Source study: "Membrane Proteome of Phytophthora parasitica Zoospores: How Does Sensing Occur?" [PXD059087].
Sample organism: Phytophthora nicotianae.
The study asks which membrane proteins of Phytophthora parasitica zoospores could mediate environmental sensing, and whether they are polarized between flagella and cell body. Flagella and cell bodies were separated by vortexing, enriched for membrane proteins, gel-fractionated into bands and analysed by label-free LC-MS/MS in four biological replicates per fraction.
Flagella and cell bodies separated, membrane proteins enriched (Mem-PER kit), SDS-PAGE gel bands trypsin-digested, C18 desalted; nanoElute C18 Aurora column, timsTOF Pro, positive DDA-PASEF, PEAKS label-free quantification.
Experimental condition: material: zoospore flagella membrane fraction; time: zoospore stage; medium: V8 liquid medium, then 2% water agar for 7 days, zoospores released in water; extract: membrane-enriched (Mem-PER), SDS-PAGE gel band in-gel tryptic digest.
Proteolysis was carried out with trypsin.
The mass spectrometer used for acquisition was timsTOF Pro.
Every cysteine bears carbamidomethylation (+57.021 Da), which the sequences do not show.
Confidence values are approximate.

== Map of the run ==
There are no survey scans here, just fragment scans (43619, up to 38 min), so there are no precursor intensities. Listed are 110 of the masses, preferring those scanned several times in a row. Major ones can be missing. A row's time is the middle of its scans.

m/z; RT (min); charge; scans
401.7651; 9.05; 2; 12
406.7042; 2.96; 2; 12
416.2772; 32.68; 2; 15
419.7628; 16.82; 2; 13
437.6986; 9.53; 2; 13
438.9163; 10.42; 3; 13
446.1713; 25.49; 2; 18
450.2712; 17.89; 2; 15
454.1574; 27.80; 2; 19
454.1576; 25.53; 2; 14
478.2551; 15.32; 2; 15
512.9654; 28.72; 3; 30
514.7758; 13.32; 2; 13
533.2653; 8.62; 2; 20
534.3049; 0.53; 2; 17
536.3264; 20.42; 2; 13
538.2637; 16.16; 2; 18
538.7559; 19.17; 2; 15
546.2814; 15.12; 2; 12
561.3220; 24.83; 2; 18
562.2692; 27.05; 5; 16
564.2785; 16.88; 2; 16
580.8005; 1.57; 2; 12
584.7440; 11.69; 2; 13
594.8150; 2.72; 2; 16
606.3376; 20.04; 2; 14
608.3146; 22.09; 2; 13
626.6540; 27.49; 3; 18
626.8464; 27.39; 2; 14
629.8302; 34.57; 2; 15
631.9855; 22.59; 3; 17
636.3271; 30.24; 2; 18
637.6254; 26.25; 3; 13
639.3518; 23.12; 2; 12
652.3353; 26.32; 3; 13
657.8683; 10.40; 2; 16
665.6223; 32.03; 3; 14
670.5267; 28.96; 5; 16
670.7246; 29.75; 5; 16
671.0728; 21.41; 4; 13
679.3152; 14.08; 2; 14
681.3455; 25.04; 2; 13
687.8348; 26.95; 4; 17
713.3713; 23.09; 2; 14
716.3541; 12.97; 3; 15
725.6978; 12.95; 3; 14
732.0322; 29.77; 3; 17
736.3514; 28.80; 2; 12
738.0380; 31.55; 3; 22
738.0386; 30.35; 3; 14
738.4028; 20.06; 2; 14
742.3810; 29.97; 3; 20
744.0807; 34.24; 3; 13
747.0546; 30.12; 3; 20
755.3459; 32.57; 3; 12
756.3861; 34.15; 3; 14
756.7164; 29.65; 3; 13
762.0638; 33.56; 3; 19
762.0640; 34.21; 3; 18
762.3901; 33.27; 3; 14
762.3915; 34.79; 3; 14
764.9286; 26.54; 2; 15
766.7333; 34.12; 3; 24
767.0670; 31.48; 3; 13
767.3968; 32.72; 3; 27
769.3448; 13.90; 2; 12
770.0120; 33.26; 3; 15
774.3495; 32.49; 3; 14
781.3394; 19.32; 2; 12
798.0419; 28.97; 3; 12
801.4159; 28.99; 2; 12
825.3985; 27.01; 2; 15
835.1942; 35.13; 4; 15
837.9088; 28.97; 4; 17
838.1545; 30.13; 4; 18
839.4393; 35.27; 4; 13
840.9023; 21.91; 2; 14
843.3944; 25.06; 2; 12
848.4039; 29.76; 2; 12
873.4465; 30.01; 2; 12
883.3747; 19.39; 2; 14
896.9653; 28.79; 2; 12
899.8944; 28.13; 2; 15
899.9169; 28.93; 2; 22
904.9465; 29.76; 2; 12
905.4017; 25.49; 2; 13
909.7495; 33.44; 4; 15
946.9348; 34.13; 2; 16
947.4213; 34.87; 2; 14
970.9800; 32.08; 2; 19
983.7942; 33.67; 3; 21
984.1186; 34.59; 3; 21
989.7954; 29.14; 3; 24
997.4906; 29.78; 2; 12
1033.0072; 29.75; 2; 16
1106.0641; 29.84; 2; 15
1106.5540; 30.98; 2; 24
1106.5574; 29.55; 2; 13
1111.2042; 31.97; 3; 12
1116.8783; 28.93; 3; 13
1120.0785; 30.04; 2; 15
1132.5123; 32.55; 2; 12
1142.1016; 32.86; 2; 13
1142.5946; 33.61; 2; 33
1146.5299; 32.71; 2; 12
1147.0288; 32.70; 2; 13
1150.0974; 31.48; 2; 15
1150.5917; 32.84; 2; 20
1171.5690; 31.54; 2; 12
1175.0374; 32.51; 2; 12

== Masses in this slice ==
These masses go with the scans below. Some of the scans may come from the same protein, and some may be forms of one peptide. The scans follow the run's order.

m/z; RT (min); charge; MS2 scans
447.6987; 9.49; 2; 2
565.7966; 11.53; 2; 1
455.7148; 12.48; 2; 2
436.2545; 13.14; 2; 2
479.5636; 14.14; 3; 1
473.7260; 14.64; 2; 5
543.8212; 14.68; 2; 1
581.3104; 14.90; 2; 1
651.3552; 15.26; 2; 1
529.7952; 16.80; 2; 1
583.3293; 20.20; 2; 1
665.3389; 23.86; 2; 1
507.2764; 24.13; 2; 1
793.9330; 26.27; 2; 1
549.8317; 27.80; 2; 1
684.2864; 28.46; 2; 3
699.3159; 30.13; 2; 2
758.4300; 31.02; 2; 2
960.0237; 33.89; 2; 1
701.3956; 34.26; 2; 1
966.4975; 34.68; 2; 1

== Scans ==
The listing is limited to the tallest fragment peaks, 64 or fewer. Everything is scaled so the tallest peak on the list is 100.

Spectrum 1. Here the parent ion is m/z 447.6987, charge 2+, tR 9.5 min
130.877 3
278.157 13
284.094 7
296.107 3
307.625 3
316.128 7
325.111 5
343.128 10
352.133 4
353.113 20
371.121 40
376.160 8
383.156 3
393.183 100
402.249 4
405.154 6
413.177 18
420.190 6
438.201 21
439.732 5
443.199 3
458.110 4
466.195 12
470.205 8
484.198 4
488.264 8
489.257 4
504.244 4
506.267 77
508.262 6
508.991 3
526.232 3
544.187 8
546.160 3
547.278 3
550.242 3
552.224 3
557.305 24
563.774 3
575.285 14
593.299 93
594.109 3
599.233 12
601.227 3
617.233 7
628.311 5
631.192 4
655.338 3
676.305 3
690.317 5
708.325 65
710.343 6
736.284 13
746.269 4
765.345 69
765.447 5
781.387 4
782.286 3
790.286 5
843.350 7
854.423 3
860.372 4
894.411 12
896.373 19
Marked peaks:
m/z 278.157: y2
m/z 371.121: b4-H2O
m/z 376.160: y3-NH3
m/z 393.183: y3
m/z 484.198: b5-H2O
m/z 506.267: y4
m/z 575.285: y5-H2O
m/z 593.299: y5
m/z 599.233: b6-H2O
m/z 690.317: y6-H2O
m/z 708.325: y6
m/z 765.345: y7
First choice: EGDSLDMK
Match confidence: 0.99

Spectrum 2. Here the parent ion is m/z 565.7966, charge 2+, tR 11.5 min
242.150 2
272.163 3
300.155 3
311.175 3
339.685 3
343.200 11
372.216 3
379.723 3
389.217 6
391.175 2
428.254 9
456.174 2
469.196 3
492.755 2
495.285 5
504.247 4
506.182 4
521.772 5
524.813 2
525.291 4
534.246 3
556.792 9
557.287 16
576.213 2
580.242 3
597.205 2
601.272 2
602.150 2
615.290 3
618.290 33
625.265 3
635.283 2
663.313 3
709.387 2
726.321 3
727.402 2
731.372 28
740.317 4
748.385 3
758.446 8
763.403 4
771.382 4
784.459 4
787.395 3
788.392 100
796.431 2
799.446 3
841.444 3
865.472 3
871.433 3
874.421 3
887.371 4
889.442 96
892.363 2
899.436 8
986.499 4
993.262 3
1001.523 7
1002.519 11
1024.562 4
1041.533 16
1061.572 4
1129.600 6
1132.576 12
Marked peaks: none made
First choice: not identified

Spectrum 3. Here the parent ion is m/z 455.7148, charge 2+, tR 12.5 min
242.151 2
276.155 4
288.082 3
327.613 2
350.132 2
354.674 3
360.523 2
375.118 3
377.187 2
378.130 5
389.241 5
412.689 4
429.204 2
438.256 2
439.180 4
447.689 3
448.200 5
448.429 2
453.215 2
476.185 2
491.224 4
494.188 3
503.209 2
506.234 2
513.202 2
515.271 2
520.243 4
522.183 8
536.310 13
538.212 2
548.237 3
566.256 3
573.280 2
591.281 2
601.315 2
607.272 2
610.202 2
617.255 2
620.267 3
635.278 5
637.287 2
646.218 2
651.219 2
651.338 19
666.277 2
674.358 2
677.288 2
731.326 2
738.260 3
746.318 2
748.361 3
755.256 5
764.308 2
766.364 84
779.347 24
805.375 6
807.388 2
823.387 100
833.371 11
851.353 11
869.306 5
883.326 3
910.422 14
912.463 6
Marked peaks:
m/z 276.155: y2
m/z 288.082: int GDD
m/z 375.118: b4
m/z 378.130: int DDF
m/z 389.241: y3
m/z 494.188: a5
m/z 522.183: b5
m/z 536.310: y4
m/z 607.272: a6
m/z 617.255: b6-H2O
m/z 635.278: b6
m/z 651.338: y5
m/z 748.361: y6-H2O
m/z 764.308: b7
m/z 766.364: y6
m/z 805.375: y7-H2O
m/z 823.387: y7
m/z 910.422: p
First choice: SGDDFIEK
Match confidence: 0.99

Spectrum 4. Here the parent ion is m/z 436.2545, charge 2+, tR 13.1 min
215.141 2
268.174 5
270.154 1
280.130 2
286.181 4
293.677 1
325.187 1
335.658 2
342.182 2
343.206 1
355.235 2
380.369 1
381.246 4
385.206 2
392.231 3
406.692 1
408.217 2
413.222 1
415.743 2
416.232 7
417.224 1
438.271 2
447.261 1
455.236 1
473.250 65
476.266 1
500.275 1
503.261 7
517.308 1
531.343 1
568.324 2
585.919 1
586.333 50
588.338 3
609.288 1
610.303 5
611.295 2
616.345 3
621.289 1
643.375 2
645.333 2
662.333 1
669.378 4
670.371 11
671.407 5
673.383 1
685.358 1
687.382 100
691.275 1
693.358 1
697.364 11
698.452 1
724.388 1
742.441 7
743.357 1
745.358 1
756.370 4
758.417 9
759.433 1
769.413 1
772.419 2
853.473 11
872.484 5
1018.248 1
Marked peaks:
m/z 215.141: int LT
m/z 286.181: b3
m/z 342.182: y3-NH3
m/z 381.246: b4-H2O
m/z 392.231: y8-NH3²⁺
m/z 416.232: y4
m/z 438.271: b5-H2O
m/z 455.236: y5-H2O
m/z 473.250: y5
m/z 568.324: y6-H2O
m/z 586.333: y6
m/z 669.378: y7-H2O
m/z 687.382: y7
First choice: ALTLGGSPR
Match confidence: 0.98

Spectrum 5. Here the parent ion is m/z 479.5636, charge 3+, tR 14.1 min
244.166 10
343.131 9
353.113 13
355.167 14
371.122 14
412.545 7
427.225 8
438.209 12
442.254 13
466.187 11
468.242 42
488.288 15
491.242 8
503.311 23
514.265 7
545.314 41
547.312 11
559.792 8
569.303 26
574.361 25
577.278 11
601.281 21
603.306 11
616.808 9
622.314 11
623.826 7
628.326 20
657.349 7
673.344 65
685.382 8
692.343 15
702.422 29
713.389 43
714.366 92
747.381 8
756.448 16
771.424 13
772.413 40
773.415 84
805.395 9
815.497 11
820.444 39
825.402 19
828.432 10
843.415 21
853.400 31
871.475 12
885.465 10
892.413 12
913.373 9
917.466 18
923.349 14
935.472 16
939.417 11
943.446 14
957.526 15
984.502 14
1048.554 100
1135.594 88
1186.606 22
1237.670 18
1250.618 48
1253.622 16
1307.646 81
Compared with scan 1, the neutral mass is about 542.29 Da heavier. Shifted by that mass: that scan's y2 to 820.444 (y7 here), y3 to 935.472 (y8 here), y4 to 1048.554 (y9 here), y5 to 1135.594 (y10 here), y6 to 1250.618 (y11 here).
Marked peaks:
m/z 244.166: y2
m/z 371.122: b4-H2O
m/z 466.187: b9-H2O²⁺
m/z 468.242: y8²⁺
m/z 488.288: y4
m/z 545.314: y5
m/z 559.792: y10-NH3²⁺
m/z 616.808: y11-H2O²⁺
m/z 756.448: y7-CH4SO
m/z 820.444: y7
m/z 871.475: y8-CH4SO
m/z 917.466: y8-H2O
m/z 935.472: y8
m/z 1048.554: y9
m/z 1135.594: y10
m/z 1250.618: y11
m/z 1307.646: y12
First choice: EGDSLDM(ox)KGPFPK
Match confidence: 0.98

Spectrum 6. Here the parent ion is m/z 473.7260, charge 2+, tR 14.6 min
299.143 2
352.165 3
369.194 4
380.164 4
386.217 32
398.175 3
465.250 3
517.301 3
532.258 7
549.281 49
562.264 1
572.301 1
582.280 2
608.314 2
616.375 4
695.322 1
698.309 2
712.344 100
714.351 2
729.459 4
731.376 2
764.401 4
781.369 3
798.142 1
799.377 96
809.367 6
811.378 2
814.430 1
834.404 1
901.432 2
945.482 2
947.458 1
Marked peaks:
m/z 369.194: y3-NH3
m/z 380.164: b3-H2O
m/z 386.217: y3
m/z 398.175: b3
m/z 532.258: y4-NH3
m/z 549.281: y4
m/z 695.322: y5-NH3
m/z 712.344: y5
m/z 781.369: y6-H2O
m/z 799.377: y6
First choice: FSYYPNR
Match confidence: 0.99

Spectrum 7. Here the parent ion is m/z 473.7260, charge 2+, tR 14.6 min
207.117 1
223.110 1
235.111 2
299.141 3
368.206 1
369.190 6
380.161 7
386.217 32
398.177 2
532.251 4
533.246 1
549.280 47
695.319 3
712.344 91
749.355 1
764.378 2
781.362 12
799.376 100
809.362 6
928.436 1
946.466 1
The same precursor as scan 6 and at about the same time. The peaks in common include that scan's b3, y3, y4, y5 and y6.
Marked peaks:
m/z 235.111: b2
m/z 368.206: y3-H2O
m/z 369.190: y3-NH3
m/z 380.161: b3-H2O
m/z 386.217: y3
m/z 398.177: b3
m/z 532.251: y4-NH3
m/z 549.280: y4
m/z 695.319: y5-NH3
m/z 712.344: y5
m/z 781.362: y6-H2O
m/z 799.376: y6
First choice: FSYYPNR
Match confidence: 0.99

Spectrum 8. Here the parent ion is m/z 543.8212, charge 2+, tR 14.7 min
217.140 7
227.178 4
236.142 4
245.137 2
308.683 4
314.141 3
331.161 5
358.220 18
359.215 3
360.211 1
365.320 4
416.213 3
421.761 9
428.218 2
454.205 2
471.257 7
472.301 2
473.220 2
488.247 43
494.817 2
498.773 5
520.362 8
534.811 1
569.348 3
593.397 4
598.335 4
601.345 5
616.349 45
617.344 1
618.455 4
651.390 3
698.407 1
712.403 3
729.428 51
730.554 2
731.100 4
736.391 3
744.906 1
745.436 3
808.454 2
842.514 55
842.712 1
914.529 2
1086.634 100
Marked peaks:
m/z 217.140: a2
m/z 227.178: int LI
m/z 245.137: b2
m/z 358.220: b3
m/z 421.761: y7²⁺
m/z 488.247: y4
m/z 534.811: p-H2O²⁺
m/z 598.335: y5-H2O
m/z 616.349: y5
m/z 712.403: y6-NH3
m/z 729.428: y6
m/z 842.514: y7
m/z 1086.634: p
First choice: MLILKPSER
Match confidence: 0.99

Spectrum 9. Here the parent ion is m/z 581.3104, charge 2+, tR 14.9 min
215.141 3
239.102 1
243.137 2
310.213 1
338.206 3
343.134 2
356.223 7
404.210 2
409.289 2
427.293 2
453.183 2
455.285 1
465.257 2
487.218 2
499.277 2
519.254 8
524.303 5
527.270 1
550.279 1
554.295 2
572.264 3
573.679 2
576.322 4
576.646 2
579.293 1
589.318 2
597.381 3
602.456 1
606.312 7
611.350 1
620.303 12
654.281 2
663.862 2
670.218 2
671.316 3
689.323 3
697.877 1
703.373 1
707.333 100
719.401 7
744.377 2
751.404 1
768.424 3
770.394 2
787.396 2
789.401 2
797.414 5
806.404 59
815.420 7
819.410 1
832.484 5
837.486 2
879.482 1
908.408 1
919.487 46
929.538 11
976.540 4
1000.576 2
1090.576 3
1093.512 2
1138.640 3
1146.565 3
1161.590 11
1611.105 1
Marked peaks:
m/z 215.141: a2
m/z 243.137: b2
m/z 338.206: b3-H2O
m/z 356.223: b3
m/z 427.293: a4
m/z 455.285: b4
m/z 519.254: y5
m/z 524.303: b5-H2O
m/z 620.303: y6
m/z 689.323: y7-H2O
m/z 707.333: y7
m/z 806.404: y8
m/z 919.487: y9
First choice: EILVSTSGAER
Match confidence: 0.99

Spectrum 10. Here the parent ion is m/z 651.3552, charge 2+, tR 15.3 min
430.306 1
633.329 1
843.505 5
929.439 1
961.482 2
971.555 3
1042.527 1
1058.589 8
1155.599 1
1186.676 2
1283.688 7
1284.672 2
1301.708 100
Marked peaks:
m/z 430.306: y4
m/z 843.505: y8
m/z 929.439: b9
m/z 971.555: y9
m/z 1042.527: b10
m/z 1058.589: y10
m/z 1155.599: b11
m/z 1186.676: y11
m/z 1301.708: p
First choice: DKSQGEVQGLLK
Match confidence: 0.99

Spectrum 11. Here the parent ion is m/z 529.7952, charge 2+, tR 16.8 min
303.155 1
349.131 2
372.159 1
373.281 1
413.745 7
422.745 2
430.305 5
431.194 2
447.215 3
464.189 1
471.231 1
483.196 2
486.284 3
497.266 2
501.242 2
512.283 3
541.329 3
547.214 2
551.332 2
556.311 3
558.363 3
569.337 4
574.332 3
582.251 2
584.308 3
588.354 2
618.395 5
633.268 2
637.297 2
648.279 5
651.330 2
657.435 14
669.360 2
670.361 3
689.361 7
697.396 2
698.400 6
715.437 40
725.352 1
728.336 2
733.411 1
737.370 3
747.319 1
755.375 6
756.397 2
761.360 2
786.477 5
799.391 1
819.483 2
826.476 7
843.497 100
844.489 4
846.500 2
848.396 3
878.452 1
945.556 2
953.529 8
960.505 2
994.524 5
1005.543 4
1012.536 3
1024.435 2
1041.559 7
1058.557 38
Against scan 10, this peptide measures about 243.12 Da lighter. Recurring here: scan 10's y4 and y8. Moved by the same mass: that scan's b10 to 799.391 (b8 here).
Marked peaks:
m/z 373.281: y3
m/z 413.745: y8-NH3²⁺
m/z 430.305: y4
m/z 486.284: y9²⁺
m/z 541.329: y5-NH3
m/z 558.363: y5
m/z 657.435: y6
m/z 786.477: y7
m/z 799.391: b8
m/z 826.476: y8-NH3
m/z 843.497: y8
First choice: SQGEVQGLLK
Match confidence: 0.99

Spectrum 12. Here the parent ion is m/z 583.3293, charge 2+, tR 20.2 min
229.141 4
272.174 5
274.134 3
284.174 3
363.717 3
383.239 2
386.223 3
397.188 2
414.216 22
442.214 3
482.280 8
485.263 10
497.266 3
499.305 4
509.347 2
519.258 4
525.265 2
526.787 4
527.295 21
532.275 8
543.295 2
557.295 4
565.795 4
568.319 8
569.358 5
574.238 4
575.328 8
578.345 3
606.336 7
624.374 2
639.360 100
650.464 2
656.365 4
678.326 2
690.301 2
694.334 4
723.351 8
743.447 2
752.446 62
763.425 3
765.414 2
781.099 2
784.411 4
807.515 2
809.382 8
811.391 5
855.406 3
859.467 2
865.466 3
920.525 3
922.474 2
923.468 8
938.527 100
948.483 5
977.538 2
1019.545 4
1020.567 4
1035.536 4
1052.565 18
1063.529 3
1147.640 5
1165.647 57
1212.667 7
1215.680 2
Marked peaks:
m/z 284.174: y2
m/z 383.239: y3
m/z 386.223: a3
m/z 397.188: b3-NH3
m/z 414.216: b3
m/z 499.305: a4
m/z 526.787: y9²⁺
m/z 527.295: b4
m/z 568.319: y5
m/z 639.360: y6
m/z 752.446: y7
m/z 765.414: b7-H2O
m/z 865.466: b8-NH3
m/z 938.527: y8
m/z 1019.545: b9
m/z 1035.536: y9-NH3
m/z 1052.565: y9
m/z 1165.647: p
First choice: INWIANAVHK
Match confidence: 0.99

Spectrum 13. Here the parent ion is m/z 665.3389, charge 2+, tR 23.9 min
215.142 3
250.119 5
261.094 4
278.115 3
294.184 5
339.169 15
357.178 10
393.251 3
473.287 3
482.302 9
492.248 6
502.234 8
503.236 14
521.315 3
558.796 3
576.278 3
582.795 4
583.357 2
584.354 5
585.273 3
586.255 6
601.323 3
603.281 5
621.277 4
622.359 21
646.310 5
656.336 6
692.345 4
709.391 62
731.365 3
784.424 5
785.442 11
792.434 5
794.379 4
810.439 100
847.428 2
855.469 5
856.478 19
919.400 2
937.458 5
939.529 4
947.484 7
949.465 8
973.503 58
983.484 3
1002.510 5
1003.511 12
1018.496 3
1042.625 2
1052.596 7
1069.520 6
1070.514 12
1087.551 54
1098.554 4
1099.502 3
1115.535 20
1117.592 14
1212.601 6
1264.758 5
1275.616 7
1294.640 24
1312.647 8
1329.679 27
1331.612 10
Marked peaks:
m/z 215.142: a2
m/z 250.119: int NY-CO
m/z 278.115: int NY
m/z 294.184: y2
m/z 339.169: b3-H2O
m/z 357.178: b3
m/z 393.251: y3
m/z 492.248: int LNYT
m/z 502.234: b4-H2O
m/z 521.315: y4
m/z 603.281: b5-H2O
m/z 622.359: y5
m/z 656.336: p-H2O²⁺
m/z 709.391: y6
m/z 792.434: y7-H2O
m/z 810.439: y7
m/z 973.503: y8
m/z 1018.496: b9-H2O
m/z 1070.514: y9-NH3
m/z 1087.551: y9
m/z 1329.679: p
First choice: ELNYTSTQVFK
Match confidence: 0.99

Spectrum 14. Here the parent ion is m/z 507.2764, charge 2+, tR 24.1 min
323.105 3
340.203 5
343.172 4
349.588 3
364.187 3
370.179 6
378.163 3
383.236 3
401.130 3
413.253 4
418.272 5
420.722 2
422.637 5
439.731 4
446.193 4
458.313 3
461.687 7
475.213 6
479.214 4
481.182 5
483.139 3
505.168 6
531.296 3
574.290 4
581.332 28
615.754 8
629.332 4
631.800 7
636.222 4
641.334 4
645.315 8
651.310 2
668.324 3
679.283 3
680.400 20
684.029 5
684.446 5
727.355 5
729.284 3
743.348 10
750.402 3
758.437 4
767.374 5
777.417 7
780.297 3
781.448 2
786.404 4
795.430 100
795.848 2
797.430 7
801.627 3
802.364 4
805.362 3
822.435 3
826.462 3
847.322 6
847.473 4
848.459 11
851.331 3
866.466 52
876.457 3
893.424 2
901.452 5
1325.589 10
Marked peaks:
m/z 364.187: int VYT
m/z 418.272: y4
m/z 479.214: int DVYT
m/z 581.332: y5
m/z 680.400: y6
m/z 777.417: y7-H2O
m/z 795.430: y7
m/z 848.459: y8-H2O
m/z 866.466: y8
First choice: FADVYTLGK
Match confidence: 0.90

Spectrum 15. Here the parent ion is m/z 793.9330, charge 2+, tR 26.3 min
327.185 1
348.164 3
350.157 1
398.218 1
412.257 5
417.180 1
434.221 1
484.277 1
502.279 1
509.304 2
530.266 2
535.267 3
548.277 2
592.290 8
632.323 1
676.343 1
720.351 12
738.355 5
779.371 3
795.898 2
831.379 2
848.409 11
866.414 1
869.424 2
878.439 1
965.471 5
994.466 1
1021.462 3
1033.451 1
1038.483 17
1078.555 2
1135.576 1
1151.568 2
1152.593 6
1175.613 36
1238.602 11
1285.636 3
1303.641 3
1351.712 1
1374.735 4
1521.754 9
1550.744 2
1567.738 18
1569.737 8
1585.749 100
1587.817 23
Marked peaks:
m/z 412.257: b4
m/z 509.304: b5
m/z 779.371: y6
m/z 878.439: y7
m/z 965.471: y8
m/z 1078.555: y9
m/z 1175.613: y10
First choice: LVAQPLSVDQTPYR
Match confidence: 0.90

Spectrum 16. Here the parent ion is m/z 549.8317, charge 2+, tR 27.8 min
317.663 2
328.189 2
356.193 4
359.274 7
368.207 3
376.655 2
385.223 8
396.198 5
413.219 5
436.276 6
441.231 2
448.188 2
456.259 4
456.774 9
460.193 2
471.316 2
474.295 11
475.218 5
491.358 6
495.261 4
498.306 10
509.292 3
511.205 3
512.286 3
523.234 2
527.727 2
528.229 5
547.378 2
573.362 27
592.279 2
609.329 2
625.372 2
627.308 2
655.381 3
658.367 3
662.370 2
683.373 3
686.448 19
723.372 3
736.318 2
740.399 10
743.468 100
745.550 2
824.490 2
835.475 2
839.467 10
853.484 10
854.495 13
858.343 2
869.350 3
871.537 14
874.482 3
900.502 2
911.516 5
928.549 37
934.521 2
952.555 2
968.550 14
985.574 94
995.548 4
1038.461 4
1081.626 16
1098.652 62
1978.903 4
Marked peaks:
m/z 328.189: int LVD
m/z 356.193: b4
m/z 359.274: y3
m/z 385.223: a5
m/z 396.198: b5-NH3
m/z 413.219: b5
m/z 436.276: y8²⁺
m/z 456.259: y9-NH3²⁺
m/z 474.295: y4
m/z 573.362: y5
m/z 625.372: b7
m/z 686.448: y6
m/z 723.372: b8-NH3
m/z 740.399: b8
m/z 743.468: y7
m/z 835.475: b9-H2O
m/z 853.484: b9
m/z 854.495: y8-NH3
m/z 871.537: y8
m/z 911.516: y9-NH3
m/z 928.549: y9
m/z 952.555: b10
m/z 968.550: y10-NH3
m/z 985.574: y10
m/z 1098.652: p
First choice: LGGQGLVDIVK
Match confidence: 0.99

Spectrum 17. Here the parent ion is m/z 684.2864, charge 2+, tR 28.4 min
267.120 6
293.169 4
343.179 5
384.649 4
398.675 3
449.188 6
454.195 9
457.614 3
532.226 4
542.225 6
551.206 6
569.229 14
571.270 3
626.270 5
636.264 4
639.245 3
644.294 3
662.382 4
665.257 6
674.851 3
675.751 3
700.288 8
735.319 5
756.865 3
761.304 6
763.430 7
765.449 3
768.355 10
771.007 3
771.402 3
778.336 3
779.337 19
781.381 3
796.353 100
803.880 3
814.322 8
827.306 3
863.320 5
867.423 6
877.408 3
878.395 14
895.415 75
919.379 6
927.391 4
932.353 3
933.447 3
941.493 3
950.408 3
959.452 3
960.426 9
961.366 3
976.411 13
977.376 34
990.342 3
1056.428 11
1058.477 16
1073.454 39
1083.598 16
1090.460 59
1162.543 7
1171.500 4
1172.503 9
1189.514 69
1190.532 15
Marked peaks:
m/z 267.120: a2
m/z 449.188: b4
m/z 454.195: int PGPSD
m/z 863.320: b8
m/z 919.379: y8
m/z 976.411: y9
m/z 977.376: b9
m/z 1056.428: y10-NH3
m/z 1073.454: y10
m/z 1090.460: b10
m/z 1171.500: b11-H2O
m/z 1172.503: b11-NH3
m/z 1189.514: b11
First choice: YMPGPSDDNLVC
Match confidence: 0.99

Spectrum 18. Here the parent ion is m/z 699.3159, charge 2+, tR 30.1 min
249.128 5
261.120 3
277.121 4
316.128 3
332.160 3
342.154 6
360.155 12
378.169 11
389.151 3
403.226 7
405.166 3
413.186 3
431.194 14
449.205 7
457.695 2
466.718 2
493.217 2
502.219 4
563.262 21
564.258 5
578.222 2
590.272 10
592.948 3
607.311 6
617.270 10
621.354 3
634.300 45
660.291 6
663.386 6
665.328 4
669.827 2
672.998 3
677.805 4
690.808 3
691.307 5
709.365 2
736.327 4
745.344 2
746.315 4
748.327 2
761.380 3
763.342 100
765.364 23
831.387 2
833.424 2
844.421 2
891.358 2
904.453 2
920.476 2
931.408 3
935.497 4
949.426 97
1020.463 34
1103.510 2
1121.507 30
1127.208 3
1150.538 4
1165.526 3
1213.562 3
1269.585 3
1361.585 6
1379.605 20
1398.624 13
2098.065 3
Marked peaks:
m/z 249.128: a2
m/z 277.121: b2
m/z 316.128: int WE
m/z 360.155: b3-H2O
m/z 378.169: b3
m/z 389.151: int CLD
m/z 403.226: y3
m/z 431.194: b4-H2O
m/z 449.205: b4
m/z 502.219: y8-NH3²⁺
m/z 563.262: y4
m/z 617.270: b5-H2O
m/z 634.300: y5
m/z 690.808: p-NH3²⁺
m/z 746.315: b6-H2O
m/z 763.342: y6
m/z 931.408: y7-H2O
m/z 949.426: y7
m/z 1020.463: y8
m/z 1103.510: y9-H2O
m/z 1121.507: y9
First choice: EFTAWEACLDR
Match confidence: 0.99

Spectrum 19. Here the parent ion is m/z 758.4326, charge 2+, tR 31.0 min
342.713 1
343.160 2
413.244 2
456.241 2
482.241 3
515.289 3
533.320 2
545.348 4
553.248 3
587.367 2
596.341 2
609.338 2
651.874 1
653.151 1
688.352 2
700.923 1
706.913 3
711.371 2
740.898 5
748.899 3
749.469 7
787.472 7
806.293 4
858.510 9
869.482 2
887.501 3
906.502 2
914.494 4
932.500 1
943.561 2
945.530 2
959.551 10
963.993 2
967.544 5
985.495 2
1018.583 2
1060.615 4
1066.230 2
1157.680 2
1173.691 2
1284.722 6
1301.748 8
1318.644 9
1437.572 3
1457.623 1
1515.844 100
Marked peaks:
m/z 343.160: b3
m/z 456.241: b4
m/z 545.348: y4
m/z 700.923: y12²⁺
m/z 711.371: b7-H2O
m/z 787.472: y6
m/z 858.510: y7
m/z 959.551: y8
m/z 1060.615: y9
m/z 1173.691: y10
m/z 1284.722: y11-NH3
m/z 1301.748: y11
m/z 1515.844: p
First choice: DVQLTTALEELRK
Match confidence: 0.90

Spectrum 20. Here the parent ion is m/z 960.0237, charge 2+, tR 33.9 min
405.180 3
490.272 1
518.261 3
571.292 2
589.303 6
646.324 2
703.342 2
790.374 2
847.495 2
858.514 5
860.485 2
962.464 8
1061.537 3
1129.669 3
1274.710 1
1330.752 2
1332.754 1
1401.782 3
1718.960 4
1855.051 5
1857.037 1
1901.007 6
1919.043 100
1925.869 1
Marked peaks:
m/z 405.180: b4
m/z 490.272: a5
m/z 518.261: b5
m/z 571.292: b6-H2O
m/z 589.303: b6
m/z 646.324: b7
m/z 703.342: b8
m/z 790.374: b9
m/z 858.514: y7
m/z 1061.537: b12
m/z 1129.669: y10
m/z 1330.752: y13
m/z 1401.782: y14
m/z 1919.043: p
First choice: SIGM(ox)IAGGSGITPM(ox)LQLIK
Match confidence: 0.90

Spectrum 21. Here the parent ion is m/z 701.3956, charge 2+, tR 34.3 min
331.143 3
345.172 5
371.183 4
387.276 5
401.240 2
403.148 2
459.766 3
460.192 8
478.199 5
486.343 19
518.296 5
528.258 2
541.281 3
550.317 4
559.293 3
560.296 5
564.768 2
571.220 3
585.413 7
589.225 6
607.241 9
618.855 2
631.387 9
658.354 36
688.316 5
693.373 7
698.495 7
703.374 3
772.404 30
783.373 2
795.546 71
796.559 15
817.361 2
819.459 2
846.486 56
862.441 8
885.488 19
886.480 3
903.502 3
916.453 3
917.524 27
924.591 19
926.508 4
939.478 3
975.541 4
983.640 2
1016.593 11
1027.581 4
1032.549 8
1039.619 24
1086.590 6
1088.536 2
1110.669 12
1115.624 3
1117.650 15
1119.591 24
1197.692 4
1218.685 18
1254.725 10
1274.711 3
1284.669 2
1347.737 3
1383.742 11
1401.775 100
Marked peaks:
m/z 387.276: y3
m/z 403.148: int SADE
m/z 460.192: b5-H2O
m/z 478.199: b5
m/z 486.343: y4
m/z 585.413: y5
m/z 589.225: b6-H2O
m/z 607.241: b6
m/z 618.855: y12-H2O²⁺
m/z 698.495: y6
m/z 795.546: y7
m/z 817.361: b8
m/z 916.453: b9
m/z 924.591: y8
m/z 1039.619: y9
m/z 1110.669: y10
m/z 1197.692: y11
m/z 1254.725: y12
m/z 1401.775: p
First choice: FGSADEPLVVVLR
Match confidence: 0.99

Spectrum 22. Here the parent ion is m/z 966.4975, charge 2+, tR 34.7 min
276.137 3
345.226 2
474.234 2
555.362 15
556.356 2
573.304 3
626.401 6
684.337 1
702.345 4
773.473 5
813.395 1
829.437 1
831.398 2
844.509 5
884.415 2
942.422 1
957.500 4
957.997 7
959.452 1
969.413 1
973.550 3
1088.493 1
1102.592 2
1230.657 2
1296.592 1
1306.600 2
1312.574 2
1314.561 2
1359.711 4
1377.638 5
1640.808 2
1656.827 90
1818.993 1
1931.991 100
Marked peaks:
m/z 276.137: b2
m/z 345.226: y3
m/z 474.234: b4
m/z 555.362: y5
m/z 573.304: b5
m/z 626.401: y6
m/z 684.337: b6-H2O
m/z 702.345: b6
m/z 773.473: y7
m/z 831.398: b7
m/z 844.509: y8
m/z 942.422: b8-NH3
m/z 957.500: p-H2O²⁺
m/z 957.997: p-NH3²⁺
m/z 959.452: b8
m/z 973.550: y9
m/z 1088.493: b9
m/z 1230.657: y11
m/z 1306.600: b11
m/z 1359.711: y12
m/z 1377.638: b12
m/z 1931.991: p
First choice: FQPTVEEQEAFAPILGR
Match confidence: 0.99

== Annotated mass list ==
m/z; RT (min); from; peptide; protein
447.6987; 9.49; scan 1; EGDSLDMK; cytochrome-b5 reductase (W2KD82)
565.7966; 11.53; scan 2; no label; -
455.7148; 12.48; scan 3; SGDDFIEK; Abnormal spindle microcephaly-associated protein (A0A0W8B4P6)
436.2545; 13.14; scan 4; ALTLGGSPR; Protein kinase domain-containing protein (A0A0W8CZT6)
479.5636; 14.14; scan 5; EGDSLDM(ox)KGPFPK; cytochrome-b5 reductase (W2KD82)
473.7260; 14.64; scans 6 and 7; FSYYPNR; cytochrome-b5 reductase (W2KD82)
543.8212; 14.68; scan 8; MLILKPSER; Protein kinase domain-containing protein (A0A0W8CZT6)
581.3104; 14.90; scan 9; EILVSTSGAER; Protein kinase domain-containing protein (A0A0W8CZT6)
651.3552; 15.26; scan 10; DKSQGEVQGLLK; cytochrome-b5 reductase (W2KD82)
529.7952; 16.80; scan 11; SQGEVQGLLK; cytochrome-b5 reductase (W2KD82)
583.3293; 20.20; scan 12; INWIANAVHK; Ribosomal protein L15 (W2I3K5)
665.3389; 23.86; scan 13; ELNYTSTQVFK; cytochrome-b5 reductase (W2KD82)
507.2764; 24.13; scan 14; FADVYTLGK; Protein kinase domain-containing protein (A0A0W8CZT6)
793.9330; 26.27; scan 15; LVAQPLSVDQTPYR; protein-serine/threonine phosphatase (W2GD96)
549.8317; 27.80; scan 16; LGGQGLVDIVK; protein-serine/threonine phosphatase (W2GD96)
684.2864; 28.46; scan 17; YMPGPSDDNLVC; cytochrome-b5 reductase (W2KD82)
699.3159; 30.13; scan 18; EFTAWEACLDR; Abnormal spindle microcephaly-associated protein (A0A0W8B4P6)
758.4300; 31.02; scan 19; DVQLTTALEELRK; Protein kinase domain-containing protein (A0A0W8CZT6)
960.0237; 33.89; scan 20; SIGM(ox)IAGGSGITPM(ox)LQLIK; cytochrome-b5 reductase (W2KD82)
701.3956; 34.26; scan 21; FGSADEPLVVVLR; Abnormal spindle microcephaly-associated protein (A0A0W8B4P6)
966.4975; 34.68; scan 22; FQPTVEEQEAFAPILGR; Abnormal spindle microcephaly-associated protein (A0A0W8B4P6)

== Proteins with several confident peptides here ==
- Scans 1, 5, 6, 7, 10, 11, 13, 17 and 20: 8 peptides of cytochrome-b5 reductase (L914_16895, W2KD82). These scans cover residues 156-175, 178-196, 264-275 and 293-315 of its 316 residues.
- Scans 3, 18, 21 and 22: 4 peptides of Abnormal spindle microcephaly-associated protein (AM587_10016180, A0A0W8B4P6). These scans cover residues 69-98, 255-265 and 269-276 of its 1643 residues.
- Scans 4, 8, 9, 14 and 19: 5 peptides of Protein kinase domain-containing protein (AM588_10006893, A0A0W8CZT6). These scans cover residues 85-95, 122-130, 365-373, 392-404 and 427-435 of its 472 residues.
- Scans 15 and 16: 2 peptides of protein-serine/threonine phosphatase (L915_13418, W2GD96). These scans cover residues 229-242 and 1061-1071 of its 1138 residues.